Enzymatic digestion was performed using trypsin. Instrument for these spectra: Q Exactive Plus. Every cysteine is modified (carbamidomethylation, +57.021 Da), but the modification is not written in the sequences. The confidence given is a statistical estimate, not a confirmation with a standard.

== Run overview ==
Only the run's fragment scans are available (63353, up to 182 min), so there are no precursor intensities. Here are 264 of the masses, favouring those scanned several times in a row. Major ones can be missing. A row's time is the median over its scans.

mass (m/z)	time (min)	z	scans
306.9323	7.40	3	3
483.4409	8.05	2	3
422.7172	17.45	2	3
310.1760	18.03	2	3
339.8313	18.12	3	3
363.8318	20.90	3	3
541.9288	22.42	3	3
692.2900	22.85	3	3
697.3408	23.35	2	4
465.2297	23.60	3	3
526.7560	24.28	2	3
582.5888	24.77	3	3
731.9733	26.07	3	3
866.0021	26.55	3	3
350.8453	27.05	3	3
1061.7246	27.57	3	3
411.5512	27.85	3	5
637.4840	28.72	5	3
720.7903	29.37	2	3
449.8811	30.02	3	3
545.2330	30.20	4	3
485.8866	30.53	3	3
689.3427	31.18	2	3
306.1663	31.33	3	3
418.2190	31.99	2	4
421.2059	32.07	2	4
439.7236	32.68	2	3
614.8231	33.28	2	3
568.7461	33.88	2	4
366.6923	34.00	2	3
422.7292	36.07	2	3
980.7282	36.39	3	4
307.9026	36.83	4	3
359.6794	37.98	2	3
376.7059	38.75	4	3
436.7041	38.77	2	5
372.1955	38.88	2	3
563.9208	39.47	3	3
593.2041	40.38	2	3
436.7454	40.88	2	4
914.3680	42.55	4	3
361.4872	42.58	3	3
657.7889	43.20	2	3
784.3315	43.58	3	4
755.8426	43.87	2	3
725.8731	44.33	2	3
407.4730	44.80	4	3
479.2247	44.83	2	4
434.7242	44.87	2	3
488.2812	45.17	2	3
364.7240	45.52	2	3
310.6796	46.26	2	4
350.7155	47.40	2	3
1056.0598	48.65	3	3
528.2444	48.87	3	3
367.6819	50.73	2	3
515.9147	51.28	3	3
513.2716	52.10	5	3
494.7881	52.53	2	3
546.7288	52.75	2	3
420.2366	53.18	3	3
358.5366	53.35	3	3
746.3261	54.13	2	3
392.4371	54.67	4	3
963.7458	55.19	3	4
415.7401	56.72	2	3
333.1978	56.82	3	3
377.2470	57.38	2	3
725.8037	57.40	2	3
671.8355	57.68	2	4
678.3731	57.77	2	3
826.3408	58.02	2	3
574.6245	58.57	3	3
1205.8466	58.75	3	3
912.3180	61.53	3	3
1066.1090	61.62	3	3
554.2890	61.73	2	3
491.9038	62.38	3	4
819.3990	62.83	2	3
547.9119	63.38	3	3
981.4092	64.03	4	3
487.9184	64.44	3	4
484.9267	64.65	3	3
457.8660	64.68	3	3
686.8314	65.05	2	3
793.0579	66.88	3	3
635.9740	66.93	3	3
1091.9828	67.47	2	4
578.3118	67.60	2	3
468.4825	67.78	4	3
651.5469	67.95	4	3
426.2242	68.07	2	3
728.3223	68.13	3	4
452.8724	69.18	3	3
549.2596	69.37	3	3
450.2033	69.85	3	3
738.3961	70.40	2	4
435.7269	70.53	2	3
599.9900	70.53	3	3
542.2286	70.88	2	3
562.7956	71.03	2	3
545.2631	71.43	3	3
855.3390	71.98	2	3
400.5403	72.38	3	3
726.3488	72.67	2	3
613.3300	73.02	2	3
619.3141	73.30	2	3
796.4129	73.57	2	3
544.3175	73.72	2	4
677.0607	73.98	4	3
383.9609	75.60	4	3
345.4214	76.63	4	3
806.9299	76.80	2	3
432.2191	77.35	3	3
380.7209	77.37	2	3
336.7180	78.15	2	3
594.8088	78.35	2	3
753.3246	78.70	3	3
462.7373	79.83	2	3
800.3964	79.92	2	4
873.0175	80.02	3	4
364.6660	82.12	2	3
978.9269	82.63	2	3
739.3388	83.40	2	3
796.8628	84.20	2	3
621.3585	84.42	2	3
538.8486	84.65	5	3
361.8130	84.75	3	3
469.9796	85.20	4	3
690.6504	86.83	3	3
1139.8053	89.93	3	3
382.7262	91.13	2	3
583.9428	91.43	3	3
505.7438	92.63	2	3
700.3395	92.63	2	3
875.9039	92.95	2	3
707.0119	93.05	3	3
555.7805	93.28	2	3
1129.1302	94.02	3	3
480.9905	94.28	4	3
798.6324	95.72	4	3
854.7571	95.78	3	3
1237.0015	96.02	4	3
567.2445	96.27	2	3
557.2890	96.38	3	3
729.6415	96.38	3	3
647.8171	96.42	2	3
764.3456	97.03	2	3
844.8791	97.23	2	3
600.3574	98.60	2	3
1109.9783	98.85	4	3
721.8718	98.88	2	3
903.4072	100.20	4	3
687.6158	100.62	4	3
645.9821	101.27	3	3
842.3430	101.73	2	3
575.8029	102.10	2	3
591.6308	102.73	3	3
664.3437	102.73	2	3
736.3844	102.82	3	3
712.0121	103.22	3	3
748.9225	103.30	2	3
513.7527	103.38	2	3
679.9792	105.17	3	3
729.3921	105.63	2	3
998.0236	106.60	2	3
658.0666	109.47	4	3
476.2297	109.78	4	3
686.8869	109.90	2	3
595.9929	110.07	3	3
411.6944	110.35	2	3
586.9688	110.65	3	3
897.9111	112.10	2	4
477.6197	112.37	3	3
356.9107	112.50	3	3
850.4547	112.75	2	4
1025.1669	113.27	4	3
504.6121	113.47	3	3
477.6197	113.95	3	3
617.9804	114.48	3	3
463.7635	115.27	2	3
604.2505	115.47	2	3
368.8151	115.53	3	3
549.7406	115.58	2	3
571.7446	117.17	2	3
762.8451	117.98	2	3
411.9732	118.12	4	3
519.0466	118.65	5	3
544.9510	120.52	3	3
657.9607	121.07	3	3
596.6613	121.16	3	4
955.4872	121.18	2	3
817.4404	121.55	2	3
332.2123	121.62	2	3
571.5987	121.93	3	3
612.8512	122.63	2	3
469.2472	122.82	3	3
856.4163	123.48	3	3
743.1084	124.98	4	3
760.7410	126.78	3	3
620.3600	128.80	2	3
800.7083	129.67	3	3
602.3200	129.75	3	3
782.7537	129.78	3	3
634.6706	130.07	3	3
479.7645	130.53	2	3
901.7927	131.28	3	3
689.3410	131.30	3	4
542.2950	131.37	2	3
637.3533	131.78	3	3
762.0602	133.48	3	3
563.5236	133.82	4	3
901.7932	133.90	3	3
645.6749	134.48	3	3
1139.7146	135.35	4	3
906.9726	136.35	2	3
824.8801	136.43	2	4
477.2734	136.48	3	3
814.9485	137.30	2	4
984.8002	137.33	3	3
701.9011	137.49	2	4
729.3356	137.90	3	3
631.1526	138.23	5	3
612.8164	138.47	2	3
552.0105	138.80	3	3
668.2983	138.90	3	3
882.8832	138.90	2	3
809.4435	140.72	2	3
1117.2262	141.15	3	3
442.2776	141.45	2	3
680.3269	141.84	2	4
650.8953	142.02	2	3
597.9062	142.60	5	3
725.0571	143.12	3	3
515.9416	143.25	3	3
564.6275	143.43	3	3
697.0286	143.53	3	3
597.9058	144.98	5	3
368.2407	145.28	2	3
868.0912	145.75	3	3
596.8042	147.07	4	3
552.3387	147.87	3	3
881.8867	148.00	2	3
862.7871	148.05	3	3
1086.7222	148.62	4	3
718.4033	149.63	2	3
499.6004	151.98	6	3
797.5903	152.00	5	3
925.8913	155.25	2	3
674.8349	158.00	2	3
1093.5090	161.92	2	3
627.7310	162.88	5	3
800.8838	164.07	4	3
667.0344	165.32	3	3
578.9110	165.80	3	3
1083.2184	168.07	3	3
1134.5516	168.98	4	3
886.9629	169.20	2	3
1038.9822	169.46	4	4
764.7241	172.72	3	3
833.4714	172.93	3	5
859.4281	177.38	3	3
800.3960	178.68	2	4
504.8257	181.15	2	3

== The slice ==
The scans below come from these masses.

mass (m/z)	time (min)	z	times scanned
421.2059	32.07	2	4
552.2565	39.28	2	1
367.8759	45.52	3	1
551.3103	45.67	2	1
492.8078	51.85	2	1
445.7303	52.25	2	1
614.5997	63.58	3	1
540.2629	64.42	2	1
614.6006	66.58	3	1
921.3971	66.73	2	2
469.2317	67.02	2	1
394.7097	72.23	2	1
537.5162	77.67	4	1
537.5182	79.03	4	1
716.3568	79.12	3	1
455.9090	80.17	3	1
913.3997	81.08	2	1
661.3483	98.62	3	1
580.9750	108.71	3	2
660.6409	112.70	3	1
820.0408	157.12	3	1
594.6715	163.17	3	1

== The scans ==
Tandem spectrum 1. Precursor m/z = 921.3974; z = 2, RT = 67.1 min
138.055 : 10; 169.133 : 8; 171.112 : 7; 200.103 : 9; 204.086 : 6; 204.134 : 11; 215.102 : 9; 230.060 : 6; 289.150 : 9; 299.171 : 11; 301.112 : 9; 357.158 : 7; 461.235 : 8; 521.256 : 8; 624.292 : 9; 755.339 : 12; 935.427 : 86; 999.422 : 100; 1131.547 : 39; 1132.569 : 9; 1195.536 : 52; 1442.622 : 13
Fragment ions: y2 (204.134), y4 (461.235), y5 (624.292), y6 (755.339), y8 (999.422), y10 (1195.536), y12 (1442.622), b2 (215.102), y8-CH4SO (935.427), y10-CH4SO (1131.547), int. DGQ (301.112), int. CPV (357.158)
Sequence: VDGQSCPVPM[Oxidation]MYQEGK
Probability correct: 0.95
Lower-ranked matches: none close

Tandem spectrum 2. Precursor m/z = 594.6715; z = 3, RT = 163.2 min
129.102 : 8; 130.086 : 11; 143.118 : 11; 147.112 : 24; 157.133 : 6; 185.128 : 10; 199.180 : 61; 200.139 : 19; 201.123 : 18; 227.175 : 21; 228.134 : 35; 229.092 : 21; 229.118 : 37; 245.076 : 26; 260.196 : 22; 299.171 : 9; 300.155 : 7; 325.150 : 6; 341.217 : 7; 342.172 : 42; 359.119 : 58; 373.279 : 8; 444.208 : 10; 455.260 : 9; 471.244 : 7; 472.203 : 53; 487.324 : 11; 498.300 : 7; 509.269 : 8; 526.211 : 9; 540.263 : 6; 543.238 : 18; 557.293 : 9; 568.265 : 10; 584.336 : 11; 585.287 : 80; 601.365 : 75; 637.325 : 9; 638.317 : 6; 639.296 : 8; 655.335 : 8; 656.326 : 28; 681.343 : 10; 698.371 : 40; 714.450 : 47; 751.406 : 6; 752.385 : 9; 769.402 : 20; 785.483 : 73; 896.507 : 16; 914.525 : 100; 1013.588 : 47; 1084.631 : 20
Fragment ions: y1 (147.112), y2 (260.196), y3 (373.279), y4 (487.324), y5 (601.365), y6 (714.450), y7 (785.483), y8 (914.525), y9 (1013.588), y10 (1084.631), b2 (227.175), b4 (471.244), b5 (585.287), b6 (698.371), b7 (769.402), y1-H2O (129.102), y1-NH3 (130.086), y5-NH3 (584.336), y9-H2O²⁺ (498.300), b5-NH3 (568.265), b6-NH3 (681.343), b7-NH3 (752.385), a2 (199.180), a5 (557.293), int. IA-CO (157.133), int. IA (185.128), int. NI-CO (200.139), int. ID-CO (201.123), int. NI (228.134), int. NN (229.092), int. ID (229.118), int. DE (245.076), int. NIA (299.171), int. AVE (300.155), int. NLL (341.217), int. DEN (359.119), int. INNL (455.260), int. IDEN (472.203)
Sequence: IIDENIAVEAINNLLK
Probability correct: 0.99
Lower-ranked matches: none close

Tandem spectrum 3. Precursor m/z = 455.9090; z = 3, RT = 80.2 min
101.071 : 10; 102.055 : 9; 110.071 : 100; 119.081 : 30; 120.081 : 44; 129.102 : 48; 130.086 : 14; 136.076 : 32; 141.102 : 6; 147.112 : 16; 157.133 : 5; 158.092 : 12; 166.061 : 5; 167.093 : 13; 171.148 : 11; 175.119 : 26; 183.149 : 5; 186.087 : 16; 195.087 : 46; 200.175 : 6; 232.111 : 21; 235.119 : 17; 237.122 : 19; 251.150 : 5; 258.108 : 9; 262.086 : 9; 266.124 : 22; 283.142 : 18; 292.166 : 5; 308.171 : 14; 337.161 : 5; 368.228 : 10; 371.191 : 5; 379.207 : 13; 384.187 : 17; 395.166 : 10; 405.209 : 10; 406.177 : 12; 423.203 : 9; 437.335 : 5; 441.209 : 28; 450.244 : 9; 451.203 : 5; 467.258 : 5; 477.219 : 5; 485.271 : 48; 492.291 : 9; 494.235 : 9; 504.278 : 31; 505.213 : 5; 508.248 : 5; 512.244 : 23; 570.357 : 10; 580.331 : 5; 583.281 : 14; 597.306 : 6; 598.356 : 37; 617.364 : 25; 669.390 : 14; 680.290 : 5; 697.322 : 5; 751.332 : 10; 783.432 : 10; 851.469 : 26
Fragment ions: y3 (384.187), y4 (441.209), y5 (512.244), y6 (583.281), y7 (697.322), b5 (485.271), b6 (598.356), b7 (669.390), b8 (783.432), y5-H2O (494.235), y6-H2O²⁺ (283.142), y7-NH3 (680.290), y8-NH3 (751.332), b3-H2O²⁺ (141.102), b5-H2O (467.258), a2 (200.175), a6 (570.357), int. ADA (258.108), int. AGH (266.124), int. GHL (308.171), int. AAGH (337.161), int. ADAL (371.191), int. AGHL (379.207), Imm-H (110.071)
Sequence: KVADALANAAGHLD
Probability correct: 0.99
Lower-ranked matches: none close

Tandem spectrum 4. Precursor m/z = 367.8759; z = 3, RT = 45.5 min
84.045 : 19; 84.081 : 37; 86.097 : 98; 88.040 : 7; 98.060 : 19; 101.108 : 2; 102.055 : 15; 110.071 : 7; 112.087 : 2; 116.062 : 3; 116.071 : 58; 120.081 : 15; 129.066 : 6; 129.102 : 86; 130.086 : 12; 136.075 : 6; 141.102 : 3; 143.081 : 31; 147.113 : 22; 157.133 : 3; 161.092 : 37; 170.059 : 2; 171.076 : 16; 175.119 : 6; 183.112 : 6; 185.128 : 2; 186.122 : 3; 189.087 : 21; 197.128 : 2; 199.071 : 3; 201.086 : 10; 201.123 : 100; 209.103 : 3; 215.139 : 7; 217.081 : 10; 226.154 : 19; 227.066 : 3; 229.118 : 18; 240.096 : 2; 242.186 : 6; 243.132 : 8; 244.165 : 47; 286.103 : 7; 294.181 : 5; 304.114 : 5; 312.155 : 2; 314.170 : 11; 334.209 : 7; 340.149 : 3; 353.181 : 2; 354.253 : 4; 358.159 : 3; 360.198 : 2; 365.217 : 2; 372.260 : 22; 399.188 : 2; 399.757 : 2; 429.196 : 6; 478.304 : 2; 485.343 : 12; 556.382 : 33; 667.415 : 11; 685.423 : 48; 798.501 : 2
Fragment ions: y1 (147.113), y2 (244.165), y3 (372.260), y4 (485.343), y5 (556.382), y6 (685.423), y7 (798.501), y7²⁺ (399.757), b2 (189.087), b3 (304.114), y1-H2O (129.102), y1-NH3 (130.086), y2-H2O (226.154), y6-H2O (667.415), y6-H2O²⁺ (334.209), b2-H2O (171.076), b3-H2O (286.103), b4-H2O (399.188), a2 (161.092), int. AI-CO (157.133), int. AI (185.128), int. TD-H2O (199.071), int. EA (201.086), int. DI-CO (201.123), int. IE-CO (215.139), int. TD (217.081), int. DI (229.118), int. IK (242.186), int. IE (243.132), int. IEA (314.170), int. DIE-H2O (340.149), int. DIE (358.159), int. DIEA (429.196), Imm-E-H2O (84.045), Imm-K-NH3 (84.081), Imm-L/I (86.097), Imm-D (88.040), Imm-K (101.108), Imm-E (102.055)
Sequence: STDIEAIKPK
Probability correct: 0.99
Lower-ranked matches: none close

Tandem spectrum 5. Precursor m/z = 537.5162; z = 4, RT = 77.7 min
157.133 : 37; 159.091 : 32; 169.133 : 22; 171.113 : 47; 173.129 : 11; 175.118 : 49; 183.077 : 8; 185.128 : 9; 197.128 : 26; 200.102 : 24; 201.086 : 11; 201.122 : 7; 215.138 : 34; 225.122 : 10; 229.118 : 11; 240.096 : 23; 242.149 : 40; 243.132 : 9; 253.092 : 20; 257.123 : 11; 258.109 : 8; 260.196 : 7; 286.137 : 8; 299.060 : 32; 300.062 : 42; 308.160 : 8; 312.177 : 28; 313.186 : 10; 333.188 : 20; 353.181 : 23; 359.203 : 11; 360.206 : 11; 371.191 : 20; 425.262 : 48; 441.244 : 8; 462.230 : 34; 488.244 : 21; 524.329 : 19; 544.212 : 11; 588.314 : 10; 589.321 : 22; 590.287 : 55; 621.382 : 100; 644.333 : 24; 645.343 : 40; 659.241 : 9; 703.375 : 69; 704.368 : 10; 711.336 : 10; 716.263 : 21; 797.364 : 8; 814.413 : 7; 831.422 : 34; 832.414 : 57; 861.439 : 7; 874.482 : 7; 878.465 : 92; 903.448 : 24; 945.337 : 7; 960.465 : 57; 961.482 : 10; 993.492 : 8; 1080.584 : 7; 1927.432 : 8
Fragment ions: y1 (175.118), y2 (312.177), y3 (425.262), y4 (524.329), y5 (621.382), y7 (878.465), y8 (993.492), y12²⁺ (711.336), y14²⁺ (797.364), b2 (185.128), b3 (313.186), b4 (441.244), y7-NH3 (861.439), y8-H2O²⁺ (488.244), a2 (157.133), int. LGD (286.137)
Sequence: LAQQLGDGSFHDPCPVIHR
Probability correct: 0.99
Lower-ranked matches: none close

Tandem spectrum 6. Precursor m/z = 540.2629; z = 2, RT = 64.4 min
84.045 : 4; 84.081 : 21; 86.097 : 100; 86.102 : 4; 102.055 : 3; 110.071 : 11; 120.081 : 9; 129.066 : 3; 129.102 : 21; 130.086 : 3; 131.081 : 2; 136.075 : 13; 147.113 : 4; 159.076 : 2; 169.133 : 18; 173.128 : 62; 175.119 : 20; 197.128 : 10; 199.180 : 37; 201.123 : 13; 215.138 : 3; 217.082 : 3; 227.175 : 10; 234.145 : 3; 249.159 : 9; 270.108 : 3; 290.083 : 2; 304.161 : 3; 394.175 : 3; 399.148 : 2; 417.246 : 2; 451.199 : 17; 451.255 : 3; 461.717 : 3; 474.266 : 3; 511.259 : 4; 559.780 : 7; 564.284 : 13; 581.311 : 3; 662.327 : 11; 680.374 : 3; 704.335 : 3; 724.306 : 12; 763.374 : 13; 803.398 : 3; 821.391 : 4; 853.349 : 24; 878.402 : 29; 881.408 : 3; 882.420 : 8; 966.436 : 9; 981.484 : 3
Fragment ions: y1 (147.113), y2 (234.145), y3 (394.175), y4 (451.199), y5 (564.284), y6 (724.306), y7 (853.349), y8 (966.436), b2 (227.175), y1-H2O (129.102), y1-NH3 (130.086), a2 (199.180), Imm-E-H2O (84.045), Imm-K-NH3 (84.081), Imm-L/I (86.097), Imm-E (102.055)
Sequence: LLECLGCSK
Probability correct: 0.99
Lower-ranked matches: none close

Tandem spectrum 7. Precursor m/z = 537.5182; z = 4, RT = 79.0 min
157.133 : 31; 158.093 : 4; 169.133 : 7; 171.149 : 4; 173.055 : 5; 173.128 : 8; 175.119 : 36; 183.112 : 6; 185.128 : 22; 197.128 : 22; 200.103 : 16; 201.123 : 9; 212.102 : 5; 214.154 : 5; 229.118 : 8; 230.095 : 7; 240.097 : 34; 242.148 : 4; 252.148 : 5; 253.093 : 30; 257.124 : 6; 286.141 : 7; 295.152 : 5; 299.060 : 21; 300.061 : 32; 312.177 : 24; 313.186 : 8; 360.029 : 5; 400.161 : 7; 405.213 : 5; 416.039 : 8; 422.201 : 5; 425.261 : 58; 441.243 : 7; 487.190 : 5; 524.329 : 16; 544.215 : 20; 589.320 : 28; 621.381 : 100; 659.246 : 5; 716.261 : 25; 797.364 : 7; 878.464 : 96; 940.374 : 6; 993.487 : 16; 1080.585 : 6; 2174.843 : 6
Same precursor as scan 5. Recurring here: that scan's y1, y2, y3, y4, y5, y7, y8 and y14²⁺.
Fragment ions: y1 (175.119), y2 (312.177), y3 (425.261), y4 (524.329), y5 (621.381), y7 (878.464), y8 (993.487), y14²⁺ (797.364), b2 (185.128), b3 (313.186), b4 (441.243), y1-NH3 (158.093), y2-NH3 (295.152), a2 (157.133), int. PV-CO (169.133), int. GD (173.055), int. PV (197.128), int. AQ (200.103), int. QL-CO (214.154), int. QL (242.148), int. HD (253.093), int. QQ (257.124), int. LGD (286.141), int. FHD (400.161), int. SFHD (487.190)
Sequence: LAQQLGDGSFHDPCPVIHR
Probability correct: 0.99
Lower-ranked matches: none close

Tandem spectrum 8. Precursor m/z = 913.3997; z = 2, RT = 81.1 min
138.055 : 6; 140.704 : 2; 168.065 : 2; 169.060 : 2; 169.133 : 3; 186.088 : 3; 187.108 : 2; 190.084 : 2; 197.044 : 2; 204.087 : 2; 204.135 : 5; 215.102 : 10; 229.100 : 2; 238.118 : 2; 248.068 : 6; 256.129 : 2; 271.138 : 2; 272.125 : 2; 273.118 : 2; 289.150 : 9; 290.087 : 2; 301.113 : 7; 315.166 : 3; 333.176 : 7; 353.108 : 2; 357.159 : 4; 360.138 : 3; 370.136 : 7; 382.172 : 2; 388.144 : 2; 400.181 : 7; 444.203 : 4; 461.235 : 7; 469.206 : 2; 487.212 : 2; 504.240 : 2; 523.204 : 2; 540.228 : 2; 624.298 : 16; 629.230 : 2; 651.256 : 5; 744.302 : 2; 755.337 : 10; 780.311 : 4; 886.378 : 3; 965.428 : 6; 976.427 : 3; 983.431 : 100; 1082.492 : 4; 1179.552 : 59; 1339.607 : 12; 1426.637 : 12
Against scan 1, the neutral mass is about 16.00 Da lighter. Recurring here: scan 1's b2, y2, y4, y5 and y6. Shifted by that mass: that scan's y8 to 983.431, y10 to 1179.552, y12 to 1426.637.
Fragment ions: y2 (204.135), y3 (333.176), y4 (461.235), y5 (624.298), y6 (755.337), y7 (886.378), y8 (983.431), y9 (1082.492), y10 (1179.552), y12 (1426.637), b2 (215.102), b3 (272.125), b4 (400.181), b5 (487.212), b7 (744.302), y3-H2O (315.166), y4-NH3 (444.203), y8-H2O (965.428), b4-H2O (382.172), b5-H2O (469.206), b6-H2O (629.230), a2 (187.108), int. GQ (186.088), int. PM (229.100), int. SC (248.068), int. GQS (273.118), int. DGQ (301.113), int. CPV (357.159), int. PMM (360.138), int. DGQS (388.144), int. PMMY (523.204)
Sequence: VDGQSCPVPMMYQEGK
Probability correct: 0.99
Lower-ranked matches: none close

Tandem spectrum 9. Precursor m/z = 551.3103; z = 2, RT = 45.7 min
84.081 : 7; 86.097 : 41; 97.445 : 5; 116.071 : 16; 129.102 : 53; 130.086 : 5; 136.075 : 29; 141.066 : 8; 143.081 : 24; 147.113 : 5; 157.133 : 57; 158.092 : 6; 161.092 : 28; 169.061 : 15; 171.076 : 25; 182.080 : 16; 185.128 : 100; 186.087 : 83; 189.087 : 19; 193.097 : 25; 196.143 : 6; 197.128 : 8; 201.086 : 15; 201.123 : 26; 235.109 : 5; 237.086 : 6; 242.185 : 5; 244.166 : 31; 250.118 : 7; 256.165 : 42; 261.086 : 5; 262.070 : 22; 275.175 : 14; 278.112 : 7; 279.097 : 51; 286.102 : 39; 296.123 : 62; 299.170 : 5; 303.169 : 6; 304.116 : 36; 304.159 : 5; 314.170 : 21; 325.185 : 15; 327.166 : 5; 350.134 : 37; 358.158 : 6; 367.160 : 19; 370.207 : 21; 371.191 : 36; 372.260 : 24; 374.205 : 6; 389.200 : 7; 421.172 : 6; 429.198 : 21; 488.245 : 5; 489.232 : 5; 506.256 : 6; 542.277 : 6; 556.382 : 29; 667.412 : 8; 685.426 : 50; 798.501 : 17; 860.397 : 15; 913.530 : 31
Same neutral mass as scan 4, at another charge and at about the same time. Shared peaks include that scan's b2, b3, y1, y2, y3, y5, y6 and y7.
Fragment ions: y1 (147.113), y2 (244.166), y3 (372.260), y5 (556.382), y6 (685.426), y7 (798.501), y8 (913.530), b2 (189.087), b3 (304.116), y1-H2O (129.102), y1-NH3 (130.086), y6-H2O (667.412), b2-H2O (171.076), b3-H2O (286.102), a2 (161.092), int. IEA (314.170), int. DIE (358.158), int. DIEA (429.198), Imm-K-NH3 (84.081), Imm-L/I (86.097)
Sequence: STDIEAIKPK
Probability correct: 0.99
Lower-ranked matches: none close

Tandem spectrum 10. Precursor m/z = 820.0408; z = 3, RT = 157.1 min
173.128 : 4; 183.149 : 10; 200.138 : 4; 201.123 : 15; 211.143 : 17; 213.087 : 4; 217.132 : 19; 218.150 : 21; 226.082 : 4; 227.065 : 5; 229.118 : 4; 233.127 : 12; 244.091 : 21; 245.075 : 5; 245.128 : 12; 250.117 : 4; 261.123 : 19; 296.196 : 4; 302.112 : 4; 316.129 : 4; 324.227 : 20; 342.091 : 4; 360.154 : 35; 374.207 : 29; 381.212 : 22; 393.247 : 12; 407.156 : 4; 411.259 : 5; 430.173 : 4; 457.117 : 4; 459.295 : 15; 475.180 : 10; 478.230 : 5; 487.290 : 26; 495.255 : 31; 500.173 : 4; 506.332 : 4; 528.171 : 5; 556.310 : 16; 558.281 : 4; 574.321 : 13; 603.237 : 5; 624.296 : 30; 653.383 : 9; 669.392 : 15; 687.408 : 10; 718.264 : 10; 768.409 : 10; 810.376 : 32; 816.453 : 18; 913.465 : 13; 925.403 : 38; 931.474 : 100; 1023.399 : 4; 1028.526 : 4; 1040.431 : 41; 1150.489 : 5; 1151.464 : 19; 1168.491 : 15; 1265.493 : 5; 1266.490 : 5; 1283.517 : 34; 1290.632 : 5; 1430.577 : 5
Fragment ions: y2 (218.150), y3 (381.212), y4 (495.255), y5 (624.296), y6 (810.376), y7 (925.403), y8 (1040.431), y9 (1168.491), y10 (1283.517), y11 (1430.577), b2 (261.123), b3 (374.207), b4 (487.290), b5 (574.321), b6 (687.408), b7 (816.453), b8 (931.474), b9 (1028.526), b11 (1290.632), y2-H2O (200.138), y2-NH3 (201.123), y4-NH3 (478.230), y8-NH3 (1023.399), y9-NH3 (1151.464), y10-NH3 (1266.490), b5-H2O (556.310), b6-H2O (669.392), b8-H2O (913.465), a2 (233.127), a4 (459.295), int. PI-CO (183.149), int. PI (211.143), int. DP (213.087), int. PF-CO (217.132), int. ED-H2O (227.065), int. DQ (244.091), int. ED (245.075), int. PF (245.128), int. DW (302.112), int. WE (316.129), int. PII (324.227), int. DPF (360.154), int. ENY (407.156), int. PIIS (411.259), int. WEN (430.173), int. DPFD (475.180), int. PFDQD (603.237), int. PIISIE (653.383), int. PFDQDD (718.264)
Sequence: YPIISIEDPFDQDDWENYAK
Probability correct: 0.98
Lower-ranked matches: none close

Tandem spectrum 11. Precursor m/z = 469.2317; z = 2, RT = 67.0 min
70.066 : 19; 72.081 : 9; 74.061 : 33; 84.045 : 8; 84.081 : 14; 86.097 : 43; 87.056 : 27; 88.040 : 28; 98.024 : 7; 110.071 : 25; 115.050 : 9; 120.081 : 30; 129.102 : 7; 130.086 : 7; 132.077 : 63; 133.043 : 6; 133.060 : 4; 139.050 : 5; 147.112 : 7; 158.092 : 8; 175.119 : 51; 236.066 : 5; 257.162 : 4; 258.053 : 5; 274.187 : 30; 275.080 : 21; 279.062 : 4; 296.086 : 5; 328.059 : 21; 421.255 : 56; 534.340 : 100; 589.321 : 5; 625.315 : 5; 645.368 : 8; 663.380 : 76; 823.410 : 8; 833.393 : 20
Fragment ions: y1 (175.119), y2 (274.187), y3 (421.255), y4 (534.340), y5 (663.380), y6 (823.410), b2 (275.080), y1-NH3 (158.092), y2-NH3 (257.162), y5-H2O (645.368), b2-NH3 (258.053), a1 (87.056), Imm-V (72.081), Imm-E-H2O (84.045), Imm-L/I (86.097), Imm-F (120.081), Imm-C(cam) (133.043)
Sequence: NCELFVR
Probability correct: 0.99
Lower-ranked matches: none close

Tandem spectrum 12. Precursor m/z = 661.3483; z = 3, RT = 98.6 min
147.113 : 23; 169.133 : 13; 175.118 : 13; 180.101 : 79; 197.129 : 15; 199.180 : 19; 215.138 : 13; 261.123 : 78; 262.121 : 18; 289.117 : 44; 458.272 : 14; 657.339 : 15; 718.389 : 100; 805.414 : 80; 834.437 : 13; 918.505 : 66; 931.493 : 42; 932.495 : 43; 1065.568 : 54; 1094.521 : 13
Fragment ions: y1 (175.118), y4 (458.272), y6 (718.389), y7 (805.414), y8 (918.505), y9 (1065.568), b2 (261.123), b2-CH4SO (197.129)
Sequence: IM[Oxidation]KVEYHFLSPYVSPR
Probability correct: 0.90
Lower-ranked matches: none close

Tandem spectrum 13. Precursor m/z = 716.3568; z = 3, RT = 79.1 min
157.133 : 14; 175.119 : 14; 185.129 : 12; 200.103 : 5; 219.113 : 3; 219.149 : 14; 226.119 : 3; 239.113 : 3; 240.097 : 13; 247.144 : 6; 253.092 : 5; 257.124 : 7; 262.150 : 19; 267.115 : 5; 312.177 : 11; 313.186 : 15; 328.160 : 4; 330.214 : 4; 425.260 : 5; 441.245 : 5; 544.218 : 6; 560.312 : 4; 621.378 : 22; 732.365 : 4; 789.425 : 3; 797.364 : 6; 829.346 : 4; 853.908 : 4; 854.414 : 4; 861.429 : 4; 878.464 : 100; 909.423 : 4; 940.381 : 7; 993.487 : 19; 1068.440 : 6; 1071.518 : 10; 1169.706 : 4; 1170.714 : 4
The same neutral mass as scan 7, at another charge and at about the same time. Recurring here: that scan's b4, y1, y2, y3, y5, y7, y8 and y14²⁺.
Fragment ions: y1 (175.119), y2 (312.177), y3 (425.260), y5 (621.378), y7 (878.464), y8 (993.487), y14²⁺ (797.364), y15²⁺ (853.908), b2 (185.129), b3 (313.186), b4 (441.245), a2 (157.133), int. AQ (200.103), int. HD (253.092), int. QQ (257.124), int. AQQ (328.160), y15²⁺ isotope (854.414)
Sequence: LAQQLGDGSFHDPCPVIHR
Probability correct: 0.90
Lower-ranked matches: none close

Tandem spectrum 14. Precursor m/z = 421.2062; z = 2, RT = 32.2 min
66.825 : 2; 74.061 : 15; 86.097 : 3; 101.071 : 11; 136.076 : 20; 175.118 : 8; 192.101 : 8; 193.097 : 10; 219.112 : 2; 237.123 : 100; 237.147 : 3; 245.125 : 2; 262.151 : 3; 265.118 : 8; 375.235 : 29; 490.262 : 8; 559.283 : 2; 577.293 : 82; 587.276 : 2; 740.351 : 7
Fragment ions: y1 (175.118), y2 (262.151), y3 (375.235), y4 (490.262), y5 (577.293), y6 (740.351), b2 (265.118), y2-NH3 (245.125), y5-H2O (559.283), a1 (74.061), a2 (237.123), Imm-L/I (86.097), Imm-Y (136.076)
Sequence: TYSDLSR
Probability correct: 0.99
Lower-ranked matches: none close

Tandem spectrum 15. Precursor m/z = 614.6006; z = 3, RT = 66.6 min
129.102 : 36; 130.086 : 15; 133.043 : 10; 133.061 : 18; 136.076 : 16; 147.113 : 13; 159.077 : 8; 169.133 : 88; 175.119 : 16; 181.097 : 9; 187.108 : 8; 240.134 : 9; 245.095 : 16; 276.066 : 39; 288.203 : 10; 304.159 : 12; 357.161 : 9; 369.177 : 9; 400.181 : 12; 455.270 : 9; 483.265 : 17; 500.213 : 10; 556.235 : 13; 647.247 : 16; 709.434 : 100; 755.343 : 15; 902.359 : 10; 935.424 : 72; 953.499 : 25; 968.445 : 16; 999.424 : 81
Against scan 8, this peptide measures about 16.00 Da heavier. Shared peaks include scan 8's b4 and y6. Shifted by that mass: scan 8's y7 to 902.359, y8 to 999.424.
Fragment ions: y1 (147.113), y6 (755.343), y7 (902.359), y8 (999.424), y8²⁺ (500.213), b4 (400.181), b6 (647.247), y1-H2O (129.102), y1-NH3 (130.086), y8-CH4SO (935.424), a2 (187.108), Imm-C(cam) (133.043), Imm-Y (136.076)
Sequence: VDGQSCPVPM[Oxidation]MYQEGK
Probability correct: 0.75
Lower-ranked matches: VDGQSCPVPMM[Oxidation]YQEGK (prob. 0.10)
Positional isomers that this scan does not fully resolve.

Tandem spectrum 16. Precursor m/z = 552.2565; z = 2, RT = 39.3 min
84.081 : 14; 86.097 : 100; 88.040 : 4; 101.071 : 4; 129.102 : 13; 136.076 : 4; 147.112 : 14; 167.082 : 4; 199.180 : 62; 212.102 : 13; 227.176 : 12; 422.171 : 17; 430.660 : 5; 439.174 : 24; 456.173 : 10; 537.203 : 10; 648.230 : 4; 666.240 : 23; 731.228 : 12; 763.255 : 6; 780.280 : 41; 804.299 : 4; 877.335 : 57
Fragment ions: y1 (147.112), y3 (422.171), y4 (537.203), y5 (666.240), y6 (780.280), y7 (877.335), y7²⁺ (439.174), b2 (227.176), y1-H2O (129.102), y5-H2O (648.230), y6-NH3 (763.255), y7-NH3²⁺ (430.660), a2 (199.180), int. PN (212.102), int. PNED (456.173), int. PNEDCD (731.228), Imm-K-NH3 (84.081), Imm-L/I (86.097), Imm-D (88.040)
Sequence: LLPNEDCDK
Probability correct: 0.99
Lower-ranked matches: none close

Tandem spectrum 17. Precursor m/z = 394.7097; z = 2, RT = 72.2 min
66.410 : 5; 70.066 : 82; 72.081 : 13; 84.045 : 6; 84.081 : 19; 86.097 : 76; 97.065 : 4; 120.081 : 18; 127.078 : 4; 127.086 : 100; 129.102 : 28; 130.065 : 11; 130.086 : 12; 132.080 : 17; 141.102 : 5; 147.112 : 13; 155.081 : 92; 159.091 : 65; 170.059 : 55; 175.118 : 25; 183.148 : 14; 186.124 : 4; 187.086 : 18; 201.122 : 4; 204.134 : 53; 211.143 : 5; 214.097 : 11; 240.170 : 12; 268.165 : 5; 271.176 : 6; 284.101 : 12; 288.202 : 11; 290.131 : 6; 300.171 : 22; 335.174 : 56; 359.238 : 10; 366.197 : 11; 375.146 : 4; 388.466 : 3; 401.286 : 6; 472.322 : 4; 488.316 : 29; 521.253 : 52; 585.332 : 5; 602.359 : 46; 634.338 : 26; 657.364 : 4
Fragment ions: y1 (147.112), y2 (204.134), y3 (335.174), y4 (521.253), y5 (634.338), y6²⁺ (366.197), b2 (155.081), b3 (268.165), y1-H2O (129.102), y1-NH3 (130.086), y2-H2O (186.124), a2 (127.086), a3 (240.170), int. PI-CO (183.148), int. PI (211.143), int. IW (300.171), int. WMG (375.146), Imm-P (70.066), Imm-K-NH3 (84.081), Imm-L/I (86.097), Imm-W (159.091)
Sequence: GPIWMGK
Probability correct: 0.99
Lower-ranked matches: none close

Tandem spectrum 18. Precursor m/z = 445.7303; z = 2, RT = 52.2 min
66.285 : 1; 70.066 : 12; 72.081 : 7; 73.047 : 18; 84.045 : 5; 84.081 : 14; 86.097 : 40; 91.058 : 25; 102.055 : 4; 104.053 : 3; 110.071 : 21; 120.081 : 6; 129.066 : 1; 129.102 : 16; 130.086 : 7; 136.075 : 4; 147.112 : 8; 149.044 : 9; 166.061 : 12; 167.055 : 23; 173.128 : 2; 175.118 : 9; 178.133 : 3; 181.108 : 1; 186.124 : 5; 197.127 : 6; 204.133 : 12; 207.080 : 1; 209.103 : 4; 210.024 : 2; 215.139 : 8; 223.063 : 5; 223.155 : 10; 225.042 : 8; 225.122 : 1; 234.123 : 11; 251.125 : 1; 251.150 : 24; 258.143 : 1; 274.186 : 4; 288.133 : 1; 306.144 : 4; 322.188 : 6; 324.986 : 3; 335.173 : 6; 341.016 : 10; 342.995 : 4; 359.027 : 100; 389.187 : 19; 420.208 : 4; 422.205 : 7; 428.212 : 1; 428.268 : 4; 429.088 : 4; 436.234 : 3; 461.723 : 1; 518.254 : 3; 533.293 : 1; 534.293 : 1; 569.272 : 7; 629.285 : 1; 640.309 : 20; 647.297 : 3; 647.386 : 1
Fragment ions: y1 (147.112), y2 (204.133), y3 (335.173), y4 (422.205), y5 (569.272), y6 (640.309), y7²⁺ (389.187), b2 (251.150), b3 (322.188), y1-H2O (129.102), y1-NH3 (130.086), y2-H2O (186.124), a2 (223.155), int. AFS-H2O (288.133), int. AFS (306.144), Imm-K-NH3 (84.081), Imm-L/I (86.097), Imm-M (104.053), Imm-H (110.071), Imm-F (120.081)
Sequence: LHAFSMGK
Probability correct: 0.99
Lower-ranked matches: none close

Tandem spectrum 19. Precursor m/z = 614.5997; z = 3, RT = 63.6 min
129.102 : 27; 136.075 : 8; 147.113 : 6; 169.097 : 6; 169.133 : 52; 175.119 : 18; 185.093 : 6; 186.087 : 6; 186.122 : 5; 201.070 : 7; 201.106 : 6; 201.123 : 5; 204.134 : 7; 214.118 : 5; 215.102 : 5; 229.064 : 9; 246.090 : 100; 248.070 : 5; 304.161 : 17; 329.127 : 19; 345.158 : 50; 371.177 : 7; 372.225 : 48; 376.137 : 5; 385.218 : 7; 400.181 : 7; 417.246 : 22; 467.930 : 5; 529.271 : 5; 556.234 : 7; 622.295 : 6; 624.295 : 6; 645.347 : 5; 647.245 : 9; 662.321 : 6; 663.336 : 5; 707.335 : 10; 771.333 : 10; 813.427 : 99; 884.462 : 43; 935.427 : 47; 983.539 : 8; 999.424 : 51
Same neutral mass as scan 1, in a different charge state, but 4 min earlier. A modification may sit on another residue here, which would move the fragments between the two sites. The peaks in common include that scan's b2, y2, y5 and y8.
Fragment ions: y1 (147.113), y2 (204.134), y5 (624.295), y6 (771.333), y8 (999.424), b2 (215.102), b4 (400.181), b6 (647.245), y1-H2O (129.102), y2-H2O (186.122), y6-CH4SO (707.335), y8-CH4SO (935.427), Imm-Y (136.075)
Sequence: VDGQSCPVPMM[Oxidation]YQEGK
Probability correct: 0.85
Lower-ranked matches: something unlisted (prob. 0.15)
Probably mixed in: MNVAPACLPQK, 2+, precursor 614.81. Ions: b2 (246.090), b3 (345.158), y3 (372.225), y7 (813.427), y8 (884.462), y9 (983.539)

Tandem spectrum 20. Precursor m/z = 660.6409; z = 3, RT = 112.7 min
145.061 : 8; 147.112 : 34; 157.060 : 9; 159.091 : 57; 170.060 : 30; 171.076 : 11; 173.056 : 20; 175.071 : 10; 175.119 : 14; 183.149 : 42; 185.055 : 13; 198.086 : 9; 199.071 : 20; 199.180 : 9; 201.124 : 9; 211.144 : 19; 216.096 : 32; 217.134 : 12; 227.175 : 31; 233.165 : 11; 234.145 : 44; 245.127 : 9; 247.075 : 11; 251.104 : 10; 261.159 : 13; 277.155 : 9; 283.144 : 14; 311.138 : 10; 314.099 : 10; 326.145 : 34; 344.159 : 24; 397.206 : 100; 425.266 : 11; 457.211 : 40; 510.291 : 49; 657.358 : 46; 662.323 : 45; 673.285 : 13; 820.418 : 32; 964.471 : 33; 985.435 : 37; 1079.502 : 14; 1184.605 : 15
Fragment ions: y1 (147.112), y2 (234.145), y3 (397.206), y4 (510.291), y5 (657.358), y6 (820.418), y8 (964.471), y9 (1079.502), b2 (216.096), b3 (344.159), b2-H2O (198.086), b2-NH3 (199.071), b3-H2O (326.145), int. GS (145.061), int. DG (173.056), int. PI-CO (183.149), int. PI (211.144), int. FI-CO (233.165), int. MD (247.075), int. SY (251.104), int. FI (261.159), int. IY (277.155), int. YF-CO (283.144), int. YF (311.138), int. PIMD (457.211), int. PIMDTD (673.285)
Sequence: NTQPIMDTDGSYFIYSK
Probability correct: 0.99
Lower-ranked matches: none close

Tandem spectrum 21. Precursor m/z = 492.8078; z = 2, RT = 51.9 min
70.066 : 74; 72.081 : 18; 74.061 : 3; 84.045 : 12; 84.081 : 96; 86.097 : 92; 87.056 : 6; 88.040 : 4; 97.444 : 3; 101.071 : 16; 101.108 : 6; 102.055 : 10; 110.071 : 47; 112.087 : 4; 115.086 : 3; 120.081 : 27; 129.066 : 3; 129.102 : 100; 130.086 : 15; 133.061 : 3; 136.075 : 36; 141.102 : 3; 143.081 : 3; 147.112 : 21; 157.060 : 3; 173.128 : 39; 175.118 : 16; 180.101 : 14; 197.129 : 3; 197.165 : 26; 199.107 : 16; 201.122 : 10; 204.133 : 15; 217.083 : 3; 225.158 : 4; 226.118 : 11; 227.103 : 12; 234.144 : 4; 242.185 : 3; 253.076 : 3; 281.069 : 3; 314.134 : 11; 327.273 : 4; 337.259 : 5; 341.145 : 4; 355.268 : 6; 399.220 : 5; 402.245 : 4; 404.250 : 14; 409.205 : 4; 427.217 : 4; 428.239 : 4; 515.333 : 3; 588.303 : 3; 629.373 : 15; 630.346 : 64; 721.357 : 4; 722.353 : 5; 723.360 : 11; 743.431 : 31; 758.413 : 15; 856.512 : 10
Fragment ions: y1 (147.112), y2 (204.133), y4 (404.250), y6 (630.346), y7 (743.431), y8 (856.512), b2 (242.185), b3 (355.268), y1-H2O (129.102), y1-NH3 (130.086), b2-NH3 (225.158), b3-H2O (337.259), a1 (101.108), a3 (327.273), int. PES (314.134), int. IPES (427.217), Imm-P (70.066), Imm-E-H2O (84.045), Imm-K-NH3 (84.081), Imm-L/I (86.097), Imm-E (102.055)
Sequence: KIIPESIGK
Probability correct: 0.99
Lower-ranked matches: none close

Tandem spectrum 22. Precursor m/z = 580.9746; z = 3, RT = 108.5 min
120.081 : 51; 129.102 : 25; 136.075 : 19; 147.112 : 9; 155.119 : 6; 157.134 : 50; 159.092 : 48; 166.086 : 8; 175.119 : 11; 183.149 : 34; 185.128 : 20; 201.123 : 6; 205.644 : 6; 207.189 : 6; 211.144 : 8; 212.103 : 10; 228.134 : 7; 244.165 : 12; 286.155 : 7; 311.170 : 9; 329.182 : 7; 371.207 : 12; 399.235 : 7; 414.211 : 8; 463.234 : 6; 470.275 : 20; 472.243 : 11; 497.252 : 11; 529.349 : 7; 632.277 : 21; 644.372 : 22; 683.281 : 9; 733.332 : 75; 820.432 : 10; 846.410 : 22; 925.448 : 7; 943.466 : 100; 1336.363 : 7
Fragment ions: y1 (147.112), y2 (244.165), y5 (632.277), y6 (733.332), y7 (846.410), y8 (943.466), b2 (185.128), b3 (371.207), b4 (470.275), y1-H2O (129.102), y8-H2O (925.448), y8-H2O²⁺ (463.234), a2 (157.134), int. PL-CO (183.149), int. TV (201.123), int. PL (211.144), int. NP (212.103), int. VQ (228.134), int. WV (286.155), int. VQT-H2O (311.170), int. VQT (329.182), int. IWV (399.235), int. WVQ (414.211), Imm-W (159.092)
Sequence: AIWVQTVPLTCNNPK
Probability correct: 0.99
Lower-ranked matches: none close

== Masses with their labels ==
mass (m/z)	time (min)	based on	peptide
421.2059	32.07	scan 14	TYSDLSR
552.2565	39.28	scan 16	LLPNEDCDK
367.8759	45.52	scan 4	STDIEAIKPK
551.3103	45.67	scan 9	STDIEAIKPK
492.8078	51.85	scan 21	KIIPESIGK
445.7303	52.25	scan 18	LHAFSMGK
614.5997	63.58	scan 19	VDGQSCPVPMM[Oxidation]YQEGK
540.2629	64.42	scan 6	LLECLGCSK
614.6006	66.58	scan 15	VDGQSCPVPM[Oxidation]MYQEGK (site uncertain)
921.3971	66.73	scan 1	VDGQSCPVPM[Oxidation]MYQEGK
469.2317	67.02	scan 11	NCELFVR
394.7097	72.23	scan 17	GPIWMGK
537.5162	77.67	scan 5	LAQQLGDGSFHDPCPVIHR
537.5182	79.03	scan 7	LAQQLGDGSFHDPCPVIHR
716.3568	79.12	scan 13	LAQQLGDGSFHDPCPVIHR
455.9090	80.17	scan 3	KVADALANAAGHLD
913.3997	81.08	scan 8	VDGQSCPVPMMYQEGK
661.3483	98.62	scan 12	IM[Oxidation]KVEYHFLSPYVSPR
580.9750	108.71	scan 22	AIWVQTVPLTCNNPK
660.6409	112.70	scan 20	NTQPIMDTDGSYFIYSK
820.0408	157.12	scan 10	YPIISIEDPFDQDDWENYAK
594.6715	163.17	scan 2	IIDENIAVEAINNLLK